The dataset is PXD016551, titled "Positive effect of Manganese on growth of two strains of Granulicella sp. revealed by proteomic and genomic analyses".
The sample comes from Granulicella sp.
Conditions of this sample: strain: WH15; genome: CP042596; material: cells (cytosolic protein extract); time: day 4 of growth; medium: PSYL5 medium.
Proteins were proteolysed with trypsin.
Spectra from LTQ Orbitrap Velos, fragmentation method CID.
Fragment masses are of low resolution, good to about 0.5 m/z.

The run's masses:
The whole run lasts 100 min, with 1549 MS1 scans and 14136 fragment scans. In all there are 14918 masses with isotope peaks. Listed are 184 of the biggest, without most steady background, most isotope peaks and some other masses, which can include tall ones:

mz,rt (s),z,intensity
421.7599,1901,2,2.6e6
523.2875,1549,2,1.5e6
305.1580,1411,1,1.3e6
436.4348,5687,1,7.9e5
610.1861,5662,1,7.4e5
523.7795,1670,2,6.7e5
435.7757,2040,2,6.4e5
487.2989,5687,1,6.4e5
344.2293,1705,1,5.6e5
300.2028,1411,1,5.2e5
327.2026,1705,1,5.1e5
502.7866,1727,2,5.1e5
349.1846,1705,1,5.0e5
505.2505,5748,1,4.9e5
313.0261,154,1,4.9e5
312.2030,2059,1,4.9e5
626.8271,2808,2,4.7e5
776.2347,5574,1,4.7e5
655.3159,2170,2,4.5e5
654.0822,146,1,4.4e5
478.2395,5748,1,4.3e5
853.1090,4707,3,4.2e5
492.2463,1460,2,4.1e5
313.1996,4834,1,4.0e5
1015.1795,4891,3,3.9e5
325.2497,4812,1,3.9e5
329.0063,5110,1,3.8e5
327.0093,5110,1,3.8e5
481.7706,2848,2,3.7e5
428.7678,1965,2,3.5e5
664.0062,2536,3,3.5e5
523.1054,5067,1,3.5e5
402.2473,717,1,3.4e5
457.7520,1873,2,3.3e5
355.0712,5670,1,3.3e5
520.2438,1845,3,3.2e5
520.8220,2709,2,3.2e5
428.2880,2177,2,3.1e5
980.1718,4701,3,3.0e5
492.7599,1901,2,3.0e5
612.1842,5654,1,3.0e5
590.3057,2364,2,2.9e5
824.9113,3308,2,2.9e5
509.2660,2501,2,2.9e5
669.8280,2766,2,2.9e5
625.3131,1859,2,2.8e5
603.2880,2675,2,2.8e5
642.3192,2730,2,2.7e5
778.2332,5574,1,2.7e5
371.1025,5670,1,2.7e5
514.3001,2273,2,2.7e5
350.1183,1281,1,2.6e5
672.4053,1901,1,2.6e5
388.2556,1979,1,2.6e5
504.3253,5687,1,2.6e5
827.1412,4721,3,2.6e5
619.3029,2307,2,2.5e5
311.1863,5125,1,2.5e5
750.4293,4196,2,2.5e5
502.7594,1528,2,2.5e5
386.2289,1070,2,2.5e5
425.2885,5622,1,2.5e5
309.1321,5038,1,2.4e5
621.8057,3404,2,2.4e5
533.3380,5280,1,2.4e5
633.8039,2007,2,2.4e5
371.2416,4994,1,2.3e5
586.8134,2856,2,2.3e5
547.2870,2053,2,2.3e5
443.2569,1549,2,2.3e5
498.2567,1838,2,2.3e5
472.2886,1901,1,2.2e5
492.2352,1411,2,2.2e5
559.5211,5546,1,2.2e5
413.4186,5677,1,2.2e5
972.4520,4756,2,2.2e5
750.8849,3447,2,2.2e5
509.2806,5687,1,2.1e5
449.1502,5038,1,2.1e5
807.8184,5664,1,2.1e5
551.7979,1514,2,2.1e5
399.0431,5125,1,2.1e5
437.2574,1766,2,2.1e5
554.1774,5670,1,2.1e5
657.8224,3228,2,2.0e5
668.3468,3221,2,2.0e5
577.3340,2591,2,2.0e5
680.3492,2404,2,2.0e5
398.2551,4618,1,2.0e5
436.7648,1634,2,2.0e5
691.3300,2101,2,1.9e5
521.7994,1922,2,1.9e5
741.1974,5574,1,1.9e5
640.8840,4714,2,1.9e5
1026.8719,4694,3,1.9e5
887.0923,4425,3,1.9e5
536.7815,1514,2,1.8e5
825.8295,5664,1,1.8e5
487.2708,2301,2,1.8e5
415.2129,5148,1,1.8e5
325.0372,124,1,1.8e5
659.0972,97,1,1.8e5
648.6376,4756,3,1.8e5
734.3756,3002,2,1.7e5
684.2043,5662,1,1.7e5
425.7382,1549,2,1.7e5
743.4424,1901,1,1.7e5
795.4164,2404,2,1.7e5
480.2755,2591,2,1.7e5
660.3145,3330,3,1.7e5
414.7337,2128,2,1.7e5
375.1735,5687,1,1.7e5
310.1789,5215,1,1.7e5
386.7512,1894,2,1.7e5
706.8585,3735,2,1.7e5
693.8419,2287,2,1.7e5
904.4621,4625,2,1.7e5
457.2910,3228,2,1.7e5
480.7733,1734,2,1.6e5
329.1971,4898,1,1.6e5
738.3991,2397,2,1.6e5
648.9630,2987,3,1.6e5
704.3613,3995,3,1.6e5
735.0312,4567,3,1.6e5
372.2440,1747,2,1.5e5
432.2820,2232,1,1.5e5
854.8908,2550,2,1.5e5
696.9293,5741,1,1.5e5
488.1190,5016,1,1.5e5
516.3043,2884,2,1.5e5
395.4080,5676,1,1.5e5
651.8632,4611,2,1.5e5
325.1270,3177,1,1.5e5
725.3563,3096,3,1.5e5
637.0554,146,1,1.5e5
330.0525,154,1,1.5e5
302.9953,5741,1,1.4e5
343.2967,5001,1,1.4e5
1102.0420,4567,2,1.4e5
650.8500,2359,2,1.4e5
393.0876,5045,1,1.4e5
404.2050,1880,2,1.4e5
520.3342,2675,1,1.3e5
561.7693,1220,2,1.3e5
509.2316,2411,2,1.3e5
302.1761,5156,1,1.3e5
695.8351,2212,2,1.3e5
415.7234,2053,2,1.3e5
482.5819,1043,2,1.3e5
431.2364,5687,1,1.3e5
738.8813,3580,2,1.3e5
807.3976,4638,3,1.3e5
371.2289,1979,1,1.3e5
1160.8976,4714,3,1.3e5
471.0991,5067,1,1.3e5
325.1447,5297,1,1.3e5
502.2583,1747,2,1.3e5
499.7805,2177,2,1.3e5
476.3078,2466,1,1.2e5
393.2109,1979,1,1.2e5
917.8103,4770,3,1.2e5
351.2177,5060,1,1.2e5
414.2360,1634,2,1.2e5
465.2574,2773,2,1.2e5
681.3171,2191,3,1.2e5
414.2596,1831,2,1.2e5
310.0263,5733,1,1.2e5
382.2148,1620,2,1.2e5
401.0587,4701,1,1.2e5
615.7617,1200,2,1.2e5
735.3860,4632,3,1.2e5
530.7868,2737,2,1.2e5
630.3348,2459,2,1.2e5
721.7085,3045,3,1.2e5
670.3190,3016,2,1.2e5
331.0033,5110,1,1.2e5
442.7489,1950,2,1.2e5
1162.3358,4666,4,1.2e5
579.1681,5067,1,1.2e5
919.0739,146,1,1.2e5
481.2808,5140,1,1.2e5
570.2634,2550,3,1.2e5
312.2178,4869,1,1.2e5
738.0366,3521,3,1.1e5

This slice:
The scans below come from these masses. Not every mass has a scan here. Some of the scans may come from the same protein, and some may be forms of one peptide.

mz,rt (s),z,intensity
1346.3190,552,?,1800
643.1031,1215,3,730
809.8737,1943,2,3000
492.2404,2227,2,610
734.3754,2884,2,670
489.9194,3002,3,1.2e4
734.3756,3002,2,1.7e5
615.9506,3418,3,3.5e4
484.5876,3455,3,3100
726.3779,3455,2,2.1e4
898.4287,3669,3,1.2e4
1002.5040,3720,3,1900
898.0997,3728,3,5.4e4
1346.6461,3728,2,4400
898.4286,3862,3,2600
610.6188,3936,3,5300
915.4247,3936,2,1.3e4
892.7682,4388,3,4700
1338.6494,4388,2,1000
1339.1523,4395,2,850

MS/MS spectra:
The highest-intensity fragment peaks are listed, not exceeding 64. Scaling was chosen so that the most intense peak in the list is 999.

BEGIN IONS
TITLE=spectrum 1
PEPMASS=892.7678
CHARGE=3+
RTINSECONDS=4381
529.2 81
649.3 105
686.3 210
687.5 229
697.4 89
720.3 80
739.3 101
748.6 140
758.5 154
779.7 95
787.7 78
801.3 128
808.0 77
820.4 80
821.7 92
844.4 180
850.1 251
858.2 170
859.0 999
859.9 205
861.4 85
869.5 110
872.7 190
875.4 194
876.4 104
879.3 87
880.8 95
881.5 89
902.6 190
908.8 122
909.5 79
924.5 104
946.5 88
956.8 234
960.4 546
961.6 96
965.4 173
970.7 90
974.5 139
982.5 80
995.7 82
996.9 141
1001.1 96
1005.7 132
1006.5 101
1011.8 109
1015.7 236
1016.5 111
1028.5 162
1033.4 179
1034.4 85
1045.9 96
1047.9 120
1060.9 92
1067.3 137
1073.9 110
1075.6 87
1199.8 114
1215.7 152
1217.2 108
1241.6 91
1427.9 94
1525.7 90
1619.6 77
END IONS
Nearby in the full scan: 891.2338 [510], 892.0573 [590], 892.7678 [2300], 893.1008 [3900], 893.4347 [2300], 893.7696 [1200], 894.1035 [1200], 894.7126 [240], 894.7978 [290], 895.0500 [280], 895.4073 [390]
Possible peptides: {"AEGYEVVLVNSNPASIMTDPEVADR": "fairly confident"}
Protein: Carbamoyl phosphate synthase large chain (carB, A0A7W7ZDL1, Granulicella aggregans)
Assignments: 686.3 -> y6; 801.3 -> y7; 1033.4 -> y9; 758.5 -> y14^2+; 859.0 -> y16^2+; 649.3 -> b6; 861.4 -> b8; 960.4 -> b9; 850.1 -> y16-H2O^2+; 720.3 -> a7; 961.6 -> b9 isotope; 1034.4 -> y9 isotope

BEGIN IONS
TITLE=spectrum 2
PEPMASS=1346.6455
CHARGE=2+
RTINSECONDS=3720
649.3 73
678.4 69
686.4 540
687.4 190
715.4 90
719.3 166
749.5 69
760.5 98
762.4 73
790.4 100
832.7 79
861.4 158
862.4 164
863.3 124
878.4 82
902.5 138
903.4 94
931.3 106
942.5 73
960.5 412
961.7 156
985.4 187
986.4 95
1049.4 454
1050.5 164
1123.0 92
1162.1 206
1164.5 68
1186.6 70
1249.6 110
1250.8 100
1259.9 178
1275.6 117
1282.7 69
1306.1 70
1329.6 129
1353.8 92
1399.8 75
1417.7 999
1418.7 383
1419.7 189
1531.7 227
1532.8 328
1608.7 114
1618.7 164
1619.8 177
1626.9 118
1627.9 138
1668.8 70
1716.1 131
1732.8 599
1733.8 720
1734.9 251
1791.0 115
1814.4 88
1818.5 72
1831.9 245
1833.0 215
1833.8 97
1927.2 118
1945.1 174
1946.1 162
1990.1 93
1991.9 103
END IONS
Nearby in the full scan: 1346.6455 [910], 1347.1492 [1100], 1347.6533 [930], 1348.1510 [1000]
Compared with scan 1, the neutral mass is about 15.99 Da heavier. Shared peaks include scan 1's b6, b8, b9 and y6. Moved by the same mass: that scan's y9 to 1049.4.
Possible peptides: {"AEGYEVVLVNSNPASIM(ox)TDPEVADR": "fairly confident"}
Protein: Carbamoyl phosphate synthase large chain (carB, A0A7W7ZDL1, Granulicella aggregans)
Assignments: 686.4 -> y6; 902.5 -> y8; 1049.4 -> y9; 1249.6 -> y11; 1417.7 -> y13; 1531.7 -> y14; 1618.7 -> y15; 1732.8 -> y16; 1831.9 -> y17; 1945.1 -> y18; 649.3 -> b6; 861.4 -> b8; 960.5 -> b9; 1275.6 -> b12; 1791.0 -> b17; 1399.8 -> y13-H2O; 942.5 -> b9-H2O; 1626.9 -> b16-NH3; 687.4 -> y6 isotope; 903.4 -> y8 isotope; 961.7 -> b9 isotope; 1050.5 -> y9 isotope; 1250.8 -> y11 isotope; 1418.7 -> y13 isotope; 1619.8 -> y15 isotope; 1627.9 -> b16-NH3 isotope; 1733.8 -> y16 isotope; 1833.0 -> y17 isotope; 1946.1 -> y18 isotope

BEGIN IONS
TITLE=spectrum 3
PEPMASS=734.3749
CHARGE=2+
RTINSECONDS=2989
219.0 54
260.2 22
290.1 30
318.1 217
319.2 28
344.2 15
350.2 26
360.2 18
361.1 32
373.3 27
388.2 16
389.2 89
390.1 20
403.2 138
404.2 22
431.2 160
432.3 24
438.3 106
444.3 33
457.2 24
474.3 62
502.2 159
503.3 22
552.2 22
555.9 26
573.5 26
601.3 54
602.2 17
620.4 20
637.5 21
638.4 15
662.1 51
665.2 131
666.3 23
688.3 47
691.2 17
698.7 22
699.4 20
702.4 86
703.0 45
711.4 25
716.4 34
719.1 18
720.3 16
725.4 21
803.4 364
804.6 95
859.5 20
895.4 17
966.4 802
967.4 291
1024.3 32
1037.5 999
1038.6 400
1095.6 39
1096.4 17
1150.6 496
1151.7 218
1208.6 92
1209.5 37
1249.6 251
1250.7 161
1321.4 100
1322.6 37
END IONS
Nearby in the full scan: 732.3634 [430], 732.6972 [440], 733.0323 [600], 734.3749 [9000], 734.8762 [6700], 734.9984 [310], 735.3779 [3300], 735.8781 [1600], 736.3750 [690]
Possible peptides: not identified

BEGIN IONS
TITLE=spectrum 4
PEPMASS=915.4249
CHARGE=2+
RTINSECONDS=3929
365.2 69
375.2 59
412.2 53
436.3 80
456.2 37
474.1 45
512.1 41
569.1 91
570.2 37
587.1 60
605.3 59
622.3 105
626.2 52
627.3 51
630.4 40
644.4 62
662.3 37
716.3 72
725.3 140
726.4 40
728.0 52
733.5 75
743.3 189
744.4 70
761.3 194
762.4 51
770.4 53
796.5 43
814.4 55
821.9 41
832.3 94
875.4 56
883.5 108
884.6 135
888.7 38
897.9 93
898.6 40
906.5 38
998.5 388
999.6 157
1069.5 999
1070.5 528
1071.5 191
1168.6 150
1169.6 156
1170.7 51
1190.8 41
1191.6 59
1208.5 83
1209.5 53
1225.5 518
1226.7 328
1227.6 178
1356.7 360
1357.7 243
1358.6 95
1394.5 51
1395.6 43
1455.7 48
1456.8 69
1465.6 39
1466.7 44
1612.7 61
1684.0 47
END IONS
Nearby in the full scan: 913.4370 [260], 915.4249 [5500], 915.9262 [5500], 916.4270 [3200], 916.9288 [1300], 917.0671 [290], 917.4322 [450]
Possible peptides: {"STGEVMGVADNFGEAFAK": "confident"}
Protein: a variant or close relative of Carbamoyl phosphate synthase large chain (carB, A0A7W7ZDL1, Granulicella aggregans)
Assignments: 365.2 -> y3; 436.3 -> y4; 622.3 -> y6; 883.5 -> y8; 998.5 -> y9; 1069.5 -> y10; 1168.6 -> y11; 1225.5 -> y12; 1356.7 -> y13; 1455.7 -> y14; 375.2 -> b4; 474.1 -> b5; 662.3 -> b7; 761.3 -> b8; 832.3 -> b9; 1208.5 -> b12; 1394.5 -> b14; 1465.6 -> b15; 1612.7 -> b16; 456.2 -> b5-H2O; 644.4 -> b7-H2O; 743.3 -> b8-H2O; 814.4 -> b9-H2O; 1191.6 -> b12-NH3; 906.5 -> parent-H2O^2+; 744.4 -> b8-H2O isotope; 762.4 -> b8 isotope; 999.6 -> y9 isotope; 1070.5 -> y10 isotope; 1209.5 -> b12 isotope; 1226.7 -> y12 isotope; 1357.7 -> y13 isotope; 1395.6 -> b14 isotope; 1466.7 -> b15 isotope

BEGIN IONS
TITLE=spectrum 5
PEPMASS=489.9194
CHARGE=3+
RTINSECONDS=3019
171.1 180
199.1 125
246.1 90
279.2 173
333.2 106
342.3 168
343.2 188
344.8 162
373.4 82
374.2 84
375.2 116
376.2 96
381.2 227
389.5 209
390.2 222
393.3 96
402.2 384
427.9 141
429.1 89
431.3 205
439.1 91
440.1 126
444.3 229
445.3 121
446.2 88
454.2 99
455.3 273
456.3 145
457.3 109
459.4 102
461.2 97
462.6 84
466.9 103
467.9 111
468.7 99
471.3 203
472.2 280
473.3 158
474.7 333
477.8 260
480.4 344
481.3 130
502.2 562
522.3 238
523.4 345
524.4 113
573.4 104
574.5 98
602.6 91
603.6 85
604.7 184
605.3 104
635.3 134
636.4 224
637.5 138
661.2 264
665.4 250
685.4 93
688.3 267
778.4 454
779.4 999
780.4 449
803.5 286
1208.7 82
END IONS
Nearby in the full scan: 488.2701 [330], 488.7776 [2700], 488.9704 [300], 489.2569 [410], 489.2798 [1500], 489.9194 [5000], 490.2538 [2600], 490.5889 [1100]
Possible peptides: no confident match

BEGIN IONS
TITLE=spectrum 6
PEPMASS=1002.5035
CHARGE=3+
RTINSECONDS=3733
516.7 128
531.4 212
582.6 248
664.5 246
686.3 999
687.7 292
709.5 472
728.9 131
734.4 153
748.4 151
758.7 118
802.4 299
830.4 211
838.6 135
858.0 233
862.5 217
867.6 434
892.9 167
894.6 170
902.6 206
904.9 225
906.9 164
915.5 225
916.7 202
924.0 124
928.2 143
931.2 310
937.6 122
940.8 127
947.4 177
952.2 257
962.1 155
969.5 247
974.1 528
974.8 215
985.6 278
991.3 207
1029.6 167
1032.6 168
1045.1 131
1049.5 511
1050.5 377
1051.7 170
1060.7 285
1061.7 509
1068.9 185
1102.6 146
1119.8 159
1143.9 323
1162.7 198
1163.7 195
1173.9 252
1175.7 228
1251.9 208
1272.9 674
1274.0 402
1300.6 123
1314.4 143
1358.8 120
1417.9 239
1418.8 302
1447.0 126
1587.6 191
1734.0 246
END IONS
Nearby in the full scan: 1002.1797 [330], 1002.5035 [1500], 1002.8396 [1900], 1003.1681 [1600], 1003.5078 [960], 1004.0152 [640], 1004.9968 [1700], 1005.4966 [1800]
Possible peptides: {"ALKAEGYEVVLVNSNPASIM(ox)TDPEVADR at M+1": "leaning", "ALKAEGYEVVLVNSN(deam)PASIM(ox)TDPEVADR": "doubtful"}
The 1 Da shift has two readings: isotope or deamidation.
Protein: Carbamoyl phosphate synthase large chain (carB, A0A7W7ZDL1, Granulicella aggregans)
Assignments under the best match: 686.3 -> y6; 902.6 -> y8; 1049.5 -> y9; 1162.7 -> y10; 1417.9 -> y13; 709.5 -> y13^2+; 862.5 -> b8; 1060.7 -> b10; 1173.9 -> b11; 1272.9 -> b12; 1102.6 -> b21^2+; 1032.6 -> a10 or y9-NH3; 1050.5 -> y9 isotope; 1274.0 -> b12 isotope

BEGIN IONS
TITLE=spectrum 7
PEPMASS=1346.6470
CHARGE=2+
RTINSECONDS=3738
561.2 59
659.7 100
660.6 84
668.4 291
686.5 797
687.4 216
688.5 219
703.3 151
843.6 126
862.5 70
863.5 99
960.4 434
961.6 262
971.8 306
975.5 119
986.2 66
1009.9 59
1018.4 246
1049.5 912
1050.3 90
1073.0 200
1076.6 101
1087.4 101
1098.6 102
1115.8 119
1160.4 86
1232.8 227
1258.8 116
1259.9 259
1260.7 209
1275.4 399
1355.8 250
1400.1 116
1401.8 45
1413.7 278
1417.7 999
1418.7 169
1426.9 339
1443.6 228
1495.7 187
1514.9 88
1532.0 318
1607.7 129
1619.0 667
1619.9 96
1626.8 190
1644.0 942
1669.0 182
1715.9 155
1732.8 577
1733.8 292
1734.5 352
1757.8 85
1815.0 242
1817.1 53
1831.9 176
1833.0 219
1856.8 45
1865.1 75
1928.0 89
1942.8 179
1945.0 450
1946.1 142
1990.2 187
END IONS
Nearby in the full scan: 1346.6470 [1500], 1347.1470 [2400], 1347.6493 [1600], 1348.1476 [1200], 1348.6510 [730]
The same precursor as scan 2 and at about the same time. Recurring here: that scan's y6, y9, y13, y14, y15, y16, y17 and y18.
Possible peptides: {"AEGYEVVLVNSNPASIM(ox)TDPEVADR": "fairly confident"}
Protein: Carbamoyl phosphate synthase large chain (carB, A0A7W7ZDL1, Granulicella aggregans)
Assignments: 686.5 -> y6; 1049.5 -> y9; 1417.7 -> y13; 1532.0 -> y14; 1619.0 -> y15; 1732.8 -> y16; 1831.9 -> y17; 1945.0 -> y18; 960.4 -> b9; 1275.4 -> b12; 1443.6 -> b14; 1644.0 -> b16; 668.4 -> y6-H2O; 1715.9 -> y16-NH3; 1815.0 -> y17-NH3; 1928.0 -> y18-NH3; 843.6 -> b8-H2O; 1355.8 -> b13-NH3; 1626.8 -> b16-NH3; 687.4 -> y6 isotope; 1050.3 -> y9 isotope; 1418.7 -> y13 isotope; 1619.9 -> y15 isotope; 1733.8 -> y16 isotope; 1833.0 -> y17 isotope; 1946.1 -> y18 isotope

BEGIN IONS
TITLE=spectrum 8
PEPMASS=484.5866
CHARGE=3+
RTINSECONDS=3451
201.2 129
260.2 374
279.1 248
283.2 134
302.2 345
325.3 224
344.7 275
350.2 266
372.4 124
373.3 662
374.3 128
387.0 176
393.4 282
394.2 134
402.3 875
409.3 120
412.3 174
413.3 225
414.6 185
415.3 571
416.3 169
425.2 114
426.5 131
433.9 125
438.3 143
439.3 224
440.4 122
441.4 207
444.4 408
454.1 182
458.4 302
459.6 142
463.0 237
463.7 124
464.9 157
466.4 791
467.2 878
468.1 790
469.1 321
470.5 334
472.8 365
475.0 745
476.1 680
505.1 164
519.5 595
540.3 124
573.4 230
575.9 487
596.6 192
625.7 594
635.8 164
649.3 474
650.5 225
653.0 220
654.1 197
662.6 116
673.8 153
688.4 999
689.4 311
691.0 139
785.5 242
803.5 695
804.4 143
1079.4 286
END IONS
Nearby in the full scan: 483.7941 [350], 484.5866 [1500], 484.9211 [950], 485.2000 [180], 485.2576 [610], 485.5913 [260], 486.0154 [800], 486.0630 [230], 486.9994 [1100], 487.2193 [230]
Possible peptides: none found

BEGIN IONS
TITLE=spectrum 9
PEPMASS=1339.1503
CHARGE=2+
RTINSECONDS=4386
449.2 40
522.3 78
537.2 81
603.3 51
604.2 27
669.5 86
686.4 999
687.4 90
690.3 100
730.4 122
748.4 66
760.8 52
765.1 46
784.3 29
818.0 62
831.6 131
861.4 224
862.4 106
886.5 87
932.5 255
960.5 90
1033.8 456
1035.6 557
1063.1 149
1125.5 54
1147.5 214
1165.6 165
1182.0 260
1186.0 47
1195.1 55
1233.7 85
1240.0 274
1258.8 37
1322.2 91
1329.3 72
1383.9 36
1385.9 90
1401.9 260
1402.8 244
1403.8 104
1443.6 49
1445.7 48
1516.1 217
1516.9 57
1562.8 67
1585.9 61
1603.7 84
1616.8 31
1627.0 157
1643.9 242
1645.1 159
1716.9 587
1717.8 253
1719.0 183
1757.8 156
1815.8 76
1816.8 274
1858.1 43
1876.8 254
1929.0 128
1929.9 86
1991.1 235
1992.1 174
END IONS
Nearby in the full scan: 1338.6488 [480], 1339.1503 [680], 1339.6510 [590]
Possible peptides: {"AEGYEVVLVNSNPASIMTDPEVADR at M+1": "fairly confident"}
Protein: Carbamoyl phosphate synthase large chain (carB, A0A7W7ZDL1, Granulicella aggregans)
Assignments: 686.4 -> y6; 1033.8 -> y9; 1233.7 -> y11; 1401.9 -> y13; 1716.9 -> y16; 1815.8 -> y17; 1929.0 -> y18; 748.4 -> b7; 861.4 -> b8; 960.5 -> b9; 1643.9 -> b16; 1991.1 -> b19; 669.5 -> y6-NH3; 784.3 -> y7-NH3; 1383.9 -> y13-H2O; 1585.9 -> y15-NH3; 730.4 -> b7-H2O; 1258.8 -> b12-NH3; 1627.0 -> b16-NH3; 1858.1 -> b18-H2O; 522.3 -> a5; 932.5 -> a9; 687.4 -> y6 isotope; 862.4 -> b8 isotope; 1402.8 -> y13 isotope; 1645.1 -> b16 isotope; 1717.8 -> y16 isotope; 1929.9 -> y18 isotope; 1992.1 -> b19 isotope

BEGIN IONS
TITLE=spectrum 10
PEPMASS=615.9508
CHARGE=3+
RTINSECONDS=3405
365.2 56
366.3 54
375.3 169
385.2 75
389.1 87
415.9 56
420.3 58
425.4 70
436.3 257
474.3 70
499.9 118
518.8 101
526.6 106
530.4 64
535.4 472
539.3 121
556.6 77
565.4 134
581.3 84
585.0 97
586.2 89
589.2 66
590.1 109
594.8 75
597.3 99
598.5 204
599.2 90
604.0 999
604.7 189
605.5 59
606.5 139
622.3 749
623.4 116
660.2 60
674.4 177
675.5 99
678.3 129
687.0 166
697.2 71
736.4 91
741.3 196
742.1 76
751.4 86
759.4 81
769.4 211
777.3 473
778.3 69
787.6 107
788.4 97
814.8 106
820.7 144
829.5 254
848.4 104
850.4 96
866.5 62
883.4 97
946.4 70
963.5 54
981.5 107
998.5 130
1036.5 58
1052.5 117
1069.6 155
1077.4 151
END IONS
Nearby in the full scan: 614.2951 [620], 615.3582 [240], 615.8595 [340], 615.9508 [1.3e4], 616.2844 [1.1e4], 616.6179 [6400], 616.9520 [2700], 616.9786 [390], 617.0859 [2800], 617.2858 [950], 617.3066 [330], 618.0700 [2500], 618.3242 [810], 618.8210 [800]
Against scan 4, this peptide measures about 16.00 Da heavier. Recurring here: scan 4's b4, b5, y3, y4, y6, y8, y9 and y10. Shifted by that mass: that scan's b7 to 678.3, b8 to 777.3, b9 to 848.4.
Possible peptides: {"STGEVM(ox)GVADNFGEAFAK": "confident"}
Protein: a variant or close relative of Carbamoyl phosphate synthase large chain (carB, A0A7W7ZDL1, Granulicella aggregans)
Assignments: 365.2 -> y3; 436.3 -> y4; 565.4 -> y5; 622.3 -> y6; 769.4 -> y7; 385.2 -> y7^2+; 883.4 -> y8; 998.5 -> y9; 499.9 -> y9^2+; 1069.6 -> y10; 535.4 -> y10^2+; 585.0 -> y11^2+; 687.0 -> y13^2+; 736.4 -> y14^2+; 829.5 -> y16^2+; 375.3 -> b4; 474.3 -> b5; 678.3 -> b7; 777.3 -> b8; 848.4 -> b9; 963.5 -> b10; 1077.4 -> b11; 539.3 -> b11^2+; 741.3 -> b15^2+; 814.8 -> b16^2+; 850.4 -> b17^2+; 751.4 -> y7-H2O; 866.5 -> y8-NH3; 981.5 -> y9-NH3; 1052.5 -> y10-NH3; 759.4 -> b8-H2O; 415.9 -> b9-H2O^2+; 530.4 -> b11-H2O^2+; 604.0 -> b12-H2O^2+; 623.4 -> y6 isotope; 778.3 -> b8 isotope

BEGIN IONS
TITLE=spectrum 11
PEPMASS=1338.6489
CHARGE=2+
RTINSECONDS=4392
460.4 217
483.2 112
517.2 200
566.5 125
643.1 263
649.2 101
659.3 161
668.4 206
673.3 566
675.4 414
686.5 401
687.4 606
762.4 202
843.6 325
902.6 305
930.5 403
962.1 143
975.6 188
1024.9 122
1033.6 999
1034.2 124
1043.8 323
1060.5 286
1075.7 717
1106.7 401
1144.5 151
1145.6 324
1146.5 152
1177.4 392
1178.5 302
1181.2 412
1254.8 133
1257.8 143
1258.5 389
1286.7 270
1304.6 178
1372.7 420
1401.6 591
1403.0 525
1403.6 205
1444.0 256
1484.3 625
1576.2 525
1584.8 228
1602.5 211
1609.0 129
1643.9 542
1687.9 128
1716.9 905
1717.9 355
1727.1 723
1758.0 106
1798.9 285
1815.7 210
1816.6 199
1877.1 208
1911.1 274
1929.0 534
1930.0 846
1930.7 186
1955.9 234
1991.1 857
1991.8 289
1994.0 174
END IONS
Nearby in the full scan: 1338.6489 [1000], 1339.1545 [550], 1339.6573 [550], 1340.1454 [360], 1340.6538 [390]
Same neutral mass as scan 1, at another charge and at about the same time. Recurring here: that scan's b6, y6 and y9.
Possible peptides: {"AEGYEVVLVNSNPASIMTDPEVADR": "confident"}
Protein: Carbamoyl phosphate synthase large chain (carB, A0A7W7ZDL1, Granulicella aggregans)
Assignments: 460.4 -> y4; 686.5 -> y6; 902.6 -> y8; 1033.6 -> y9; 1304.6 -> y12; 1401.6 -> y13; 1716.9 -> y16; 1815.7 -> y17; 1929.0 -> y18; 649.2 -> b6; 1372.7 -> b13; 1444.0 -> b14; 1643.9 -> b16; 1991.1 -> b19; 668.4 -> y6-H2O; 1286.7 -> y12-H2O; 1584.8 -> y15-H2O; 1798.9 -> y17-NH3; 1911.1 -> y18-H2O; 843.6 -> b8-H2O; 1144.5 -> b11-NH3; 1257.8 -> b12-H2O; 1758.0 -> b17-NH3; 1717.9 -> y16 isotope; 1816.6 -> y17 isotope

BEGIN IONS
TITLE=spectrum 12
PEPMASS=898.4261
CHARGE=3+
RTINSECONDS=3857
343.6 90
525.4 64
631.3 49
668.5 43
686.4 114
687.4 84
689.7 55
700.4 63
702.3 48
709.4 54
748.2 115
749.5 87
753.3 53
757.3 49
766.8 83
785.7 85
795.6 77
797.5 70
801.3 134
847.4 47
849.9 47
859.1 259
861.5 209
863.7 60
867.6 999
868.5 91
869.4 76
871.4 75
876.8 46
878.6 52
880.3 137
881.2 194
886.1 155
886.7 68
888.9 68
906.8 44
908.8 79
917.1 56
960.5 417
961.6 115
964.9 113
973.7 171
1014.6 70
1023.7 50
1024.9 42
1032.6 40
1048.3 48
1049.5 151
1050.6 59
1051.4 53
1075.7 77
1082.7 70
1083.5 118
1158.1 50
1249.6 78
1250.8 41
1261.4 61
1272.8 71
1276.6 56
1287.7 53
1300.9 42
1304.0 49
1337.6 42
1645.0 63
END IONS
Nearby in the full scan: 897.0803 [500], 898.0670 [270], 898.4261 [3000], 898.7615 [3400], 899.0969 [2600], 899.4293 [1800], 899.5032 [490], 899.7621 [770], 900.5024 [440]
Possible peptides: {"AEGYEVVLVN(deam)SNPASIM(ox)TDPEVADR": "tentative", "AEGYEVVLVNSN(deam)PASIM(ox)TDPEVADR": "tentative"}
These differ only in where the modification sits.
Protein: Carbamoyl phosphate synthase large chain (carB, A0A7W7ZDL1, Granulicella aggregans)
Assignments under the best match: 686.4 -> y6; 343.6 -> y6^2+; 801.3 -> y7; 1049.5 -> y9; 525.4 -> y9^2+; 1249.6 -> y11; 709.4 -> y13^2+; 867.6 -> y16^2+; 917.1 -> y17^2+; 973.7 -> y18^2+; 748.2 -> b7; 861.5 -> b8; 960.5 -> b9; 1075.7 -> b10; 1276.6 -> b12; 1645.0 -> b16; 668.5 -> y6-H2O; 700.4 -> y13-H2O^2+; 631.3 -> b6-H2O; 1158.1 -> b22-H2O^2+; 766.8 -> y14^2+ or b15^2+; 964.9 -> y18-H2O^2+ or y18-NH3^2+; 961.6 -> b9 isotope; 1050.6 -> y9 isotope; 1250.8 -> y11 isotope

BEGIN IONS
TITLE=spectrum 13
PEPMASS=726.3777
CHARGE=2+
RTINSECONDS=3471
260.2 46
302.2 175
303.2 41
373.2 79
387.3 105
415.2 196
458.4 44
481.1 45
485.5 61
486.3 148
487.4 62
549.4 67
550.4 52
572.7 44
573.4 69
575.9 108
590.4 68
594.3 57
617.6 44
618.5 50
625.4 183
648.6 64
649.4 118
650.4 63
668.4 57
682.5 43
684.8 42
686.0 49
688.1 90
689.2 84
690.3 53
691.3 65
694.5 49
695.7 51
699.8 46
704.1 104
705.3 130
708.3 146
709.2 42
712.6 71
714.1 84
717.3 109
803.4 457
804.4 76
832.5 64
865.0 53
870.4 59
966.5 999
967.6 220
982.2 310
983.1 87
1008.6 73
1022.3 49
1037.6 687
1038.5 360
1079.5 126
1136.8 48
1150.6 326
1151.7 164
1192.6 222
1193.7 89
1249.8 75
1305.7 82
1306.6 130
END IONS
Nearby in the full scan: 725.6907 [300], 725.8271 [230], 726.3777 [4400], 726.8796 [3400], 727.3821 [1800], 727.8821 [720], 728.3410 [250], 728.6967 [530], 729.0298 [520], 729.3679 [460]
Possible peptides: unidentified

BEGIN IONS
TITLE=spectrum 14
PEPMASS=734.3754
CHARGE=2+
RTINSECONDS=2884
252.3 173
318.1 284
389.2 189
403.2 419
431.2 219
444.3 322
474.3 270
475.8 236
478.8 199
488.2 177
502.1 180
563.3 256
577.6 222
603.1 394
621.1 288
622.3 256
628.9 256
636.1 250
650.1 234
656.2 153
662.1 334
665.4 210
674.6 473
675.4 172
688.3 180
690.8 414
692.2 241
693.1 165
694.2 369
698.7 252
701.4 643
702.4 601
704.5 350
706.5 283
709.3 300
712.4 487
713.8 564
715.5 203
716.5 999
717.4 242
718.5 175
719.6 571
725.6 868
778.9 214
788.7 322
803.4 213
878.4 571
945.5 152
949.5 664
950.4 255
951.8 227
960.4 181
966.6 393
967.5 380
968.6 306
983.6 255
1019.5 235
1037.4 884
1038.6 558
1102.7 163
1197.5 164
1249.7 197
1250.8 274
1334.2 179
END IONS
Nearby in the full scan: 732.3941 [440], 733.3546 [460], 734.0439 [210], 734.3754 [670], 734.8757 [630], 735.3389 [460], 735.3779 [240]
Possible peptides: no confident match

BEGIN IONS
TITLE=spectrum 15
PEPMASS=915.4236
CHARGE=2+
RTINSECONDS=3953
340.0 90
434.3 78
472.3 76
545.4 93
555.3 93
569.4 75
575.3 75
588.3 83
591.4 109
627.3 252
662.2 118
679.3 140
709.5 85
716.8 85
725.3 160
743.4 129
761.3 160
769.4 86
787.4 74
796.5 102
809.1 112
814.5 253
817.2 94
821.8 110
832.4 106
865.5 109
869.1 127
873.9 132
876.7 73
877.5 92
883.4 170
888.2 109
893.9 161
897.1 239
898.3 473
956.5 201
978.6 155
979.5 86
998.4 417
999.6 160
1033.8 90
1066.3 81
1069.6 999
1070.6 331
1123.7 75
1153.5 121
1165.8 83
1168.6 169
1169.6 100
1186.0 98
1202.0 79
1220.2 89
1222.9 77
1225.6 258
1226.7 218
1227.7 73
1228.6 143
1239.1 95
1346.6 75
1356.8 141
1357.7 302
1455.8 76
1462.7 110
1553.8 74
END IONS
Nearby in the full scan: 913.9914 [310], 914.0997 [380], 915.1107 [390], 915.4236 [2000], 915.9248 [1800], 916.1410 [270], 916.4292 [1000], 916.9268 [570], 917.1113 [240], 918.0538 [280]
The same precursor as scan 4 and at about the same time. Shared peaks include that scan's b8, b9, y8, y9, y10, y11, y12 and y14.
Possible peptides: {"STGEVMGVADNFGEAFAK": "confident"}
Protein: a variant or close relative of Carbamoyl phosphate synthase large chain (carB, A0A7W7ZDL1, Granulicella aggregans)
Assignments: 769.4 -> y7; 883.4 -> y8; 998.4 -> y9; 1069.6 -> y10; 1168.6 -> y11; 1225.6 -> y12; 1455.8 -> y14; 662.2 -> b7; 761.3 -> b8; 832.4 -> b9; 865.5 -> y8-H2O; 588.3 -> b6-NH3; 743.4 -> b8-H2O; 999.6 -> y9 isotope; 1070.6 -> y10 isotope; 1169.6 -> y11 isotope; 1226.7 -> y12 isotope

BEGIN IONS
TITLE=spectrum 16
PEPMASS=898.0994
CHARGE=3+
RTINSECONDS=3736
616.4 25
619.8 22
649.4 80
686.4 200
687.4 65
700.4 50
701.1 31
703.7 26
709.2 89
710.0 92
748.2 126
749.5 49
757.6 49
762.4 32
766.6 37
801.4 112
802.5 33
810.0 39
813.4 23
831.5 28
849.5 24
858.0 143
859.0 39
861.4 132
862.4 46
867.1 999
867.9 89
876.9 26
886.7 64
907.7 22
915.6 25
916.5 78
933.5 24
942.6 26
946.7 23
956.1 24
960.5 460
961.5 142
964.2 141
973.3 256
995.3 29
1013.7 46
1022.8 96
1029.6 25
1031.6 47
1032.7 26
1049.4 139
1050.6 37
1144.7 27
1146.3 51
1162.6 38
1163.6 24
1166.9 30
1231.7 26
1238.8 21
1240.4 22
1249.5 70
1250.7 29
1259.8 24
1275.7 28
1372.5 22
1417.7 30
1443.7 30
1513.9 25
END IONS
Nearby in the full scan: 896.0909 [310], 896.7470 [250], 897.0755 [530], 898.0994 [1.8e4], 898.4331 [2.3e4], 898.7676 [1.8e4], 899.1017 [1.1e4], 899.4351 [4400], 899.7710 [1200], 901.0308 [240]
Same neutral mass as scan 2, at another charge and at about the same time. Shared peaks include that scan's b6, b8, b9, b12, y6, y9, y11 and y13.
Possible peptides: {"AEGYEVVLVNSNPASIM(ox)TDPEVADR": "confident"}
Protein: Carbamoyl phosphate synthase large chain (carB, A0A7W7ZDL1, Granulicella aggregans)
Assignments: 686.4 -> y6; 801.4 -> y7; 1049.4 -> y9; 1162.6 -> y10; 1249.5 -> y11; 1417.7 -> y13; 709.2 -> y13^2+; 810.0 -> y15^2+; 867.1 -> y16^2+; 916.5 -> y17^2+; 973.3 -> y18^2+; 1022.8 -> y19^2+; 649.4 -> b6; 748.2 -> b7; 861.4 -> b8; 960.5 -> b9; 1275.7 -> b12; 1443.7 -> b14; 858.0 -> y16-H2O^2+; 964.2 -> y18-H2O^2+; 687.4 -> y6 isotope; 802.5 -> y7 isotope; 862.4 -> b8 isotope; 961.5 -> b9 isotope; 1050.6 -> y9 isotope; 1163.6 -> y10 isotope

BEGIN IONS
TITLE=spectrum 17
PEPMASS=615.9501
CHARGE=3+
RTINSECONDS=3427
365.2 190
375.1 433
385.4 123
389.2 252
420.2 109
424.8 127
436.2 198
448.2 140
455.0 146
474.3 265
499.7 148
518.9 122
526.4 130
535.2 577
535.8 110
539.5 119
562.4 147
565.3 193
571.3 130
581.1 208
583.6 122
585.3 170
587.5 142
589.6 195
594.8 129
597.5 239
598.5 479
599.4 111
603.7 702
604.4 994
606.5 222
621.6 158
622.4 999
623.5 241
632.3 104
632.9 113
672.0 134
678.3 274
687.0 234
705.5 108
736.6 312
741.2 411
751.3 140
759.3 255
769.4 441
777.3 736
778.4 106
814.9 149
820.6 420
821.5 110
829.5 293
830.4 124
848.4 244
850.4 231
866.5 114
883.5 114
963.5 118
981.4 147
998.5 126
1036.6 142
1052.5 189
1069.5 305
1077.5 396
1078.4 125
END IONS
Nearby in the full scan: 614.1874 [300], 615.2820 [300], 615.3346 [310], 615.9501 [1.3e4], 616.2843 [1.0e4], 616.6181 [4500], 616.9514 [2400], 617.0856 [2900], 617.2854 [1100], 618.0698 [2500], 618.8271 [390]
Same precursor as scan 10 and at about the same time. Shared peaks include scan 10's y8, y9, y9^2+, y10, y10^2+, y13^2+, y14^2+ and y16^2+.
Possible peptides: {"STGEVM(ox)GVADNFGEAFAK": "confident"}
Protein: a variant or close relative of Carbamoyl phosphate synthase large chain (carB, A0A7W7ZDL1, Granulicella aggregans)
Assignments: 365.2 -> y3; 436.2 -> y4; 565.3 -> y5; 622.4 -> y6; 769.4 -> y7; 883.5 -> y8; 998.5 -> y9; 499.7 -> y9^2+; 1069.5 -> y10; 535.2 -> y10^2+; 687.0 -> y13^2+; 736.6 -> y14^2+; 829.5 -> y16^2+; 375.1 -> b4; 678.3 -> b7; 777.3 -> b8; 848.4 -> b9; 424.8 -> b9^2+; 963.5 -> b10; 1077.5 -> b11; 539.5 -> b11^2+; 741.2 -> b15^2+; 814.9 -> b16^2+; 850.4 -> b17^2+; 623.5 -> y6 isotope; 778.4 -> b8 isotope; 1078.4 -> b11 isotope

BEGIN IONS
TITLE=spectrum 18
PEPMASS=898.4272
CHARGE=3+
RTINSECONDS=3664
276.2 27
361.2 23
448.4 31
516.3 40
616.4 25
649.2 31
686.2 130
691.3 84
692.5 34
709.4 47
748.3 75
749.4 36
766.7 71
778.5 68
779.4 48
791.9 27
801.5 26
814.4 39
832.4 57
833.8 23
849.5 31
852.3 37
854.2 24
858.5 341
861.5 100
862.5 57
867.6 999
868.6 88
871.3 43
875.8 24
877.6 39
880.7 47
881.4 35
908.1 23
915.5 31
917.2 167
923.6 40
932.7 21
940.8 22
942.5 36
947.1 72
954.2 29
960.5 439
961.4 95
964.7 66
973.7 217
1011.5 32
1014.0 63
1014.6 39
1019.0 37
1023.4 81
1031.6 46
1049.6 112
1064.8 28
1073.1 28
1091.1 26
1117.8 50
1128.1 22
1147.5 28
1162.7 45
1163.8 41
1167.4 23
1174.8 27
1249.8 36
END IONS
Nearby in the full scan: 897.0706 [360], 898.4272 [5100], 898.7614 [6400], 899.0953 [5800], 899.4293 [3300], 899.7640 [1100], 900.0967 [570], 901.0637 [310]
Against scan 7, this peptide measures about 0.98 Da heavier. Recurring here: scan 7's b9, y6 and y9.
Possible peptides: {"AEGYEVVLVNSN(deam)PASIM(ox)TDPEVADR": "tentative", "AEGYEVVLVN(deam)SNPASIM(ox)TDPEVADR": "doubtful"}
These differ only in where the modification sits.
Protein: Carbamoyl phosphate synthase large chain (carB, A0A7W7ZDL1, Granulicella aggregans)
Assignments under the best match: 361.2 -> y3; 686.2 -> y6; 1049.6 -> y9; 709.4 -> y13^2+; 867.6 -> y16^2+; 917.2 -> y17^2+; 973.7 -> y18^2+; 1023.4 -> y19^2+; 649.2 -> b6; 748.3 -> b7; 861.5 -> b8; 960.5 -> b9; 858.5 -> y16-H2O^2+; 942.5 -> b9-H2O; 749.4 -> b7 isotope; 862.5 -> b8 isotope; 961.4 -> b9 isotope

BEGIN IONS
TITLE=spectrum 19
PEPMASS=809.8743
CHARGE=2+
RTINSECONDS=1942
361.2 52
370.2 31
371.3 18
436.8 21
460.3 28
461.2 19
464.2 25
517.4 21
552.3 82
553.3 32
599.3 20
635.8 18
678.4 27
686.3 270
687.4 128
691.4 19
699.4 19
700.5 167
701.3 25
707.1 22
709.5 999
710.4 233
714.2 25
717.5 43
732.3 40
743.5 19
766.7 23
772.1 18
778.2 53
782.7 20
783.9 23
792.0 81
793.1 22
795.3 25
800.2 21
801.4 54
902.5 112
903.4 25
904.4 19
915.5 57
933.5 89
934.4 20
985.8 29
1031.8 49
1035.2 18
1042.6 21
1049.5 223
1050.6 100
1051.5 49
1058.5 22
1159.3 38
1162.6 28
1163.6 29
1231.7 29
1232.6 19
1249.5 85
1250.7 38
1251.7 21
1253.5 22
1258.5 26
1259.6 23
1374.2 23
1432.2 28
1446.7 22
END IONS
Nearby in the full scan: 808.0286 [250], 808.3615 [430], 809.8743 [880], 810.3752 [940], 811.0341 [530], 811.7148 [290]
Relative to scan 16, the neutral mass is about 1073.54 Da lighter. Shared peaks include that scan's y6, y9, y10, y11 and y13^2+. Shifted by that mass: that scan's b14 to 370.2 (b4 here).
Possible peptides: {"SNPASIM(ox)TDPEVADR": "confident"}
Protein: Carbamoyl phosphate synthase large chain (carB, A0A7W7ZDL1, Granulicella aggregans)
Assignments: 361.2 -> y3; 460.3 -> y4; 686.3 -> y6; 902.5 -> y8; 1049.5 -> y9; 1162.6 -> y10; 1249.5 -> y11; 709.5 -> y13^2+; 370.2 -> b4; 717.5 -> b7; 933.5 -> b9; 1258.5 -> b12; 1231.7 -> y11-H2O; 700.5 -> y13-H2O^2+; 552.3 -> b6-H2O; 699.4 -> b7-H2O; 915.5 -> b9-H2O; 687.4 -> y6 isotope; 903.4 -> y8 isotope; 934.4 -> b9 isotope; 1050.6 -> y9 isotope; 1250.7 -> y11 isotope; 1259.6 -> b12 isotope

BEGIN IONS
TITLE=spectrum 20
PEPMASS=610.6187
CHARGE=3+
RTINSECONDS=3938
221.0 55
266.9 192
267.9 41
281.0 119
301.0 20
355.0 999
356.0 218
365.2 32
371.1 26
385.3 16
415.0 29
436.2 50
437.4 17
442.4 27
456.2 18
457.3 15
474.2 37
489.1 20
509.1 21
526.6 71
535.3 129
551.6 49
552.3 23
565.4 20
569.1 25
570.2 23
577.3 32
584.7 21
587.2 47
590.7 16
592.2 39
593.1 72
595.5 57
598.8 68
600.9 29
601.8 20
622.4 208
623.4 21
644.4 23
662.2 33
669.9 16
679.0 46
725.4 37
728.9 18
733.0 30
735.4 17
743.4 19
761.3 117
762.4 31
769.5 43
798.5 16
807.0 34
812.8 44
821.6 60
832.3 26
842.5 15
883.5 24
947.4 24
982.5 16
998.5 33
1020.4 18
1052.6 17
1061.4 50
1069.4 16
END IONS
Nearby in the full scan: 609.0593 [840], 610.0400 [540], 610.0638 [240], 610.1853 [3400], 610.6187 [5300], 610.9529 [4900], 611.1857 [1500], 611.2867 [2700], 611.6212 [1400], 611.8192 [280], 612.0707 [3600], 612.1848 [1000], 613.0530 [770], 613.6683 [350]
Same neutral mass as scan 4, at another charge and at about the same time. Recurring here: that scan's b8, b9, y3, y4, y6, y8, y9 and y10.
Possible peptides: {"STGEVMGVADNFGEAFAK": "confident"}
Protein: a variant or close relative of Carbamoyl phosphate synthase large chain (carB, A0A7W7ZDL1, Granulicella aggregans)
Assignments: 365.2 -> y3; 436.2 -> y4; 565.4 -> y5; 622.4 -> y6; 769.5 -> y7; 883.5 -> y8; 998.5 -> y9; 1069.4 -> y10; 535.3 -> y10^2+; 584.7 -> y11^2+; 679.0 -> y13^2+; 821.6 -> y16^2+; 662.2 -> b7; 761.3 -> b8; 832.3 -> b9; 947.4 -> b10; 1061.4 -> b11; 807.0 -> b16^2+; 587.2 -> b6-H2O; 623.4 -> y6 isotope; 762.4 -> b8 isotope

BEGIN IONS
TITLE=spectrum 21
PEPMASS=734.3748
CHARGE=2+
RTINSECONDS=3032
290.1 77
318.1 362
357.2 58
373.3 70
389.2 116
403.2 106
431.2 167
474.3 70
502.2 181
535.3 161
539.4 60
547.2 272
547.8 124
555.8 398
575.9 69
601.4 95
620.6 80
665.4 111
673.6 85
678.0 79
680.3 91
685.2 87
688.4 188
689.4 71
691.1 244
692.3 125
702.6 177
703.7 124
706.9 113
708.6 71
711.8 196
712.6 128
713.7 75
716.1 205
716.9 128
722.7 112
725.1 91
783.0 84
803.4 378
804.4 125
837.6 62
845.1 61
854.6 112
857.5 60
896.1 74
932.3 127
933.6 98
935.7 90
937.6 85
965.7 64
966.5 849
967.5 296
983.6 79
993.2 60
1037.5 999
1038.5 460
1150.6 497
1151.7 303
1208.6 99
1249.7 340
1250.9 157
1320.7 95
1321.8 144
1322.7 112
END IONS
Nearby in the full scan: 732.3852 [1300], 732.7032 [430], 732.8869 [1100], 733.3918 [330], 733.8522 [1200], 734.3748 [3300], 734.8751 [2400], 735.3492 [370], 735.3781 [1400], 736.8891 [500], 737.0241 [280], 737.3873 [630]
Possible peptides: no reliable match

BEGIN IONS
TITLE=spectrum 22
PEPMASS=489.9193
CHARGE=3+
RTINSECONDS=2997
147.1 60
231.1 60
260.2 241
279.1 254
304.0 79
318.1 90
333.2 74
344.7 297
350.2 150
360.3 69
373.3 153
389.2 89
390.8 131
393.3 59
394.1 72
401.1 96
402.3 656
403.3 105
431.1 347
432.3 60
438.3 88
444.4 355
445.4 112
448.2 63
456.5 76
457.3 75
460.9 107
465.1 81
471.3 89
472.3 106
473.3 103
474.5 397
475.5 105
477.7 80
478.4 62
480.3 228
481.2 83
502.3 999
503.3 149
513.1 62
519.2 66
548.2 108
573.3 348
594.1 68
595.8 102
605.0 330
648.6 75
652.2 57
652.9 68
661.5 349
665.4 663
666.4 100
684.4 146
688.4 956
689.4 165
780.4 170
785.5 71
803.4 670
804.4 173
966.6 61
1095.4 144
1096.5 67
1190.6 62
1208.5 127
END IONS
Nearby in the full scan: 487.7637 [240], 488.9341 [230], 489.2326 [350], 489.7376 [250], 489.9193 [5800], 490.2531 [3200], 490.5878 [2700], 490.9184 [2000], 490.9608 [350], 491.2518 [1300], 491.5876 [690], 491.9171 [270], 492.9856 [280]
Possible peptides: unknown

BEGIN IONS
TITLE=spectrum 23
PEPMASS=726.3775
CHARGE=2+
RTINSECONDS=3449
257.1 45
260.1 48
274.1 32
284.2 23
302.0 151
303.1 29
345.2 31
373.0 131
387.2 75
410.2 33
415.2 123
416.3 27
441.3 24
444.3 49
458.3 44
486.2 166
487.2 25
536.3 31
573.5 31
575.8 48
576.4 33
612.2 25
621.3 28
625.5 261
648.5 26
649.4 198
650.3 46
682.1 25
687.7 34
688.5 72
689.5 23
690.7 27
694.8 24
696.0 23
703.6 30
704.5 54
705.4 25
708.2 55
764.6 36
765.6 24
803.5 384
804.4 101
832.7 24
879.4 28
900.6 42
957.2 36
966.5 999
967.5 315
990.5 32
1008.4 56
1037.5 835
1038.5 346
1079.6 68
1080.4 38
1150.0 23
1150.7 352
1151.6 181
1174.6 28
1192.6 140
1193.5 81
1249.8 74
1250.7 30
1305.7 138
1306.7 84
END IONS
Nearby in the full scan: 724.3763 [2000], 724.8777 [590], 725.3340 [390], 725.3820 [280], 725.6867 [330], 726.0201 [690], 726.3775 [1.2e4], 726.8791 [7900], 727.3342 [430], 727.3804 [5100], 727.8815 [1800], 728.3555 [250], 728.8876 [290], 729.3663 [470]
Possible peptides: no peptide assigned

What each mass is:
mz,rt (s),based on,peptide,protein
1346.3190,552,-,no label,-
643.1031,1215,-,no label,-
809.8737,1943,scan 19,SNPASIM(ox)TDPEVADR,carB
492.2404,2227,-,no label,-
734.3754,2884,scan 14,no label,-
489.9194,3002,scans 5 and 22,no label,-
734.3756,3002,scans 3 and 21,no label,-
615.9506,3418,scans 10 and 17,STGEVM(ox)GVADNFGEAFAK,a variant or close relative of carB
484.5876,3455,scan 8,no label,-
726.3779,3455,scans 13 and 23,no label,-
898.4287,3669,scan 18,AEGYEVVLVNSN(deam)PASIM(ox)TDPEVADR (site uncertain),carB
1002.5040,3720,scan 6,ALKAEGYEVVLVNSNPASIM(ox)TDPEVADR at M+1 (uncertain),carB
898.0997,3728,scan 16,AEGYEVVLVNSNPASIM(ox)TDPEVADR,carB
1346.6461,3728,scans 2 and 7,AEGYEVVLVNSNPASIM(ox)TDPEVADR,carB
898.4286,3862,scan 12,AEGYEVVLVN(deam)SNPASIM(ox)TDPEVADR (site uncertain),carB
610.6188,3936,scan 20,STGEVMGVADNFGEAFAK,a variant or close relative of carB
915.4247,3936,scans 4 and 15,STGEVMGVADNFGEAFAK,a variant or close relative of carB
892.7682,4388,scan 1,AEGYEVVLVNSNPASIMTDPEVADR,carB
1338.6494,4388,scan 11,AEGYEVVLVNSNPASIMTDPEVADR,carB
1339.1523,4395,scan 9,AEGYEVVLVNSNPASIMTDPEVADR at M+1,carB

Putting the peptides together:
- Scans 1, 2, 4, 6, 7, 9, 10, 11, 12, 15, 16, 17, 18, 19 and 20: 4 peptides of Carbamoyl phosphate synthase large chain (carB, A0A7W7ZDL1, Granulicella aggregans) or of its close relatives.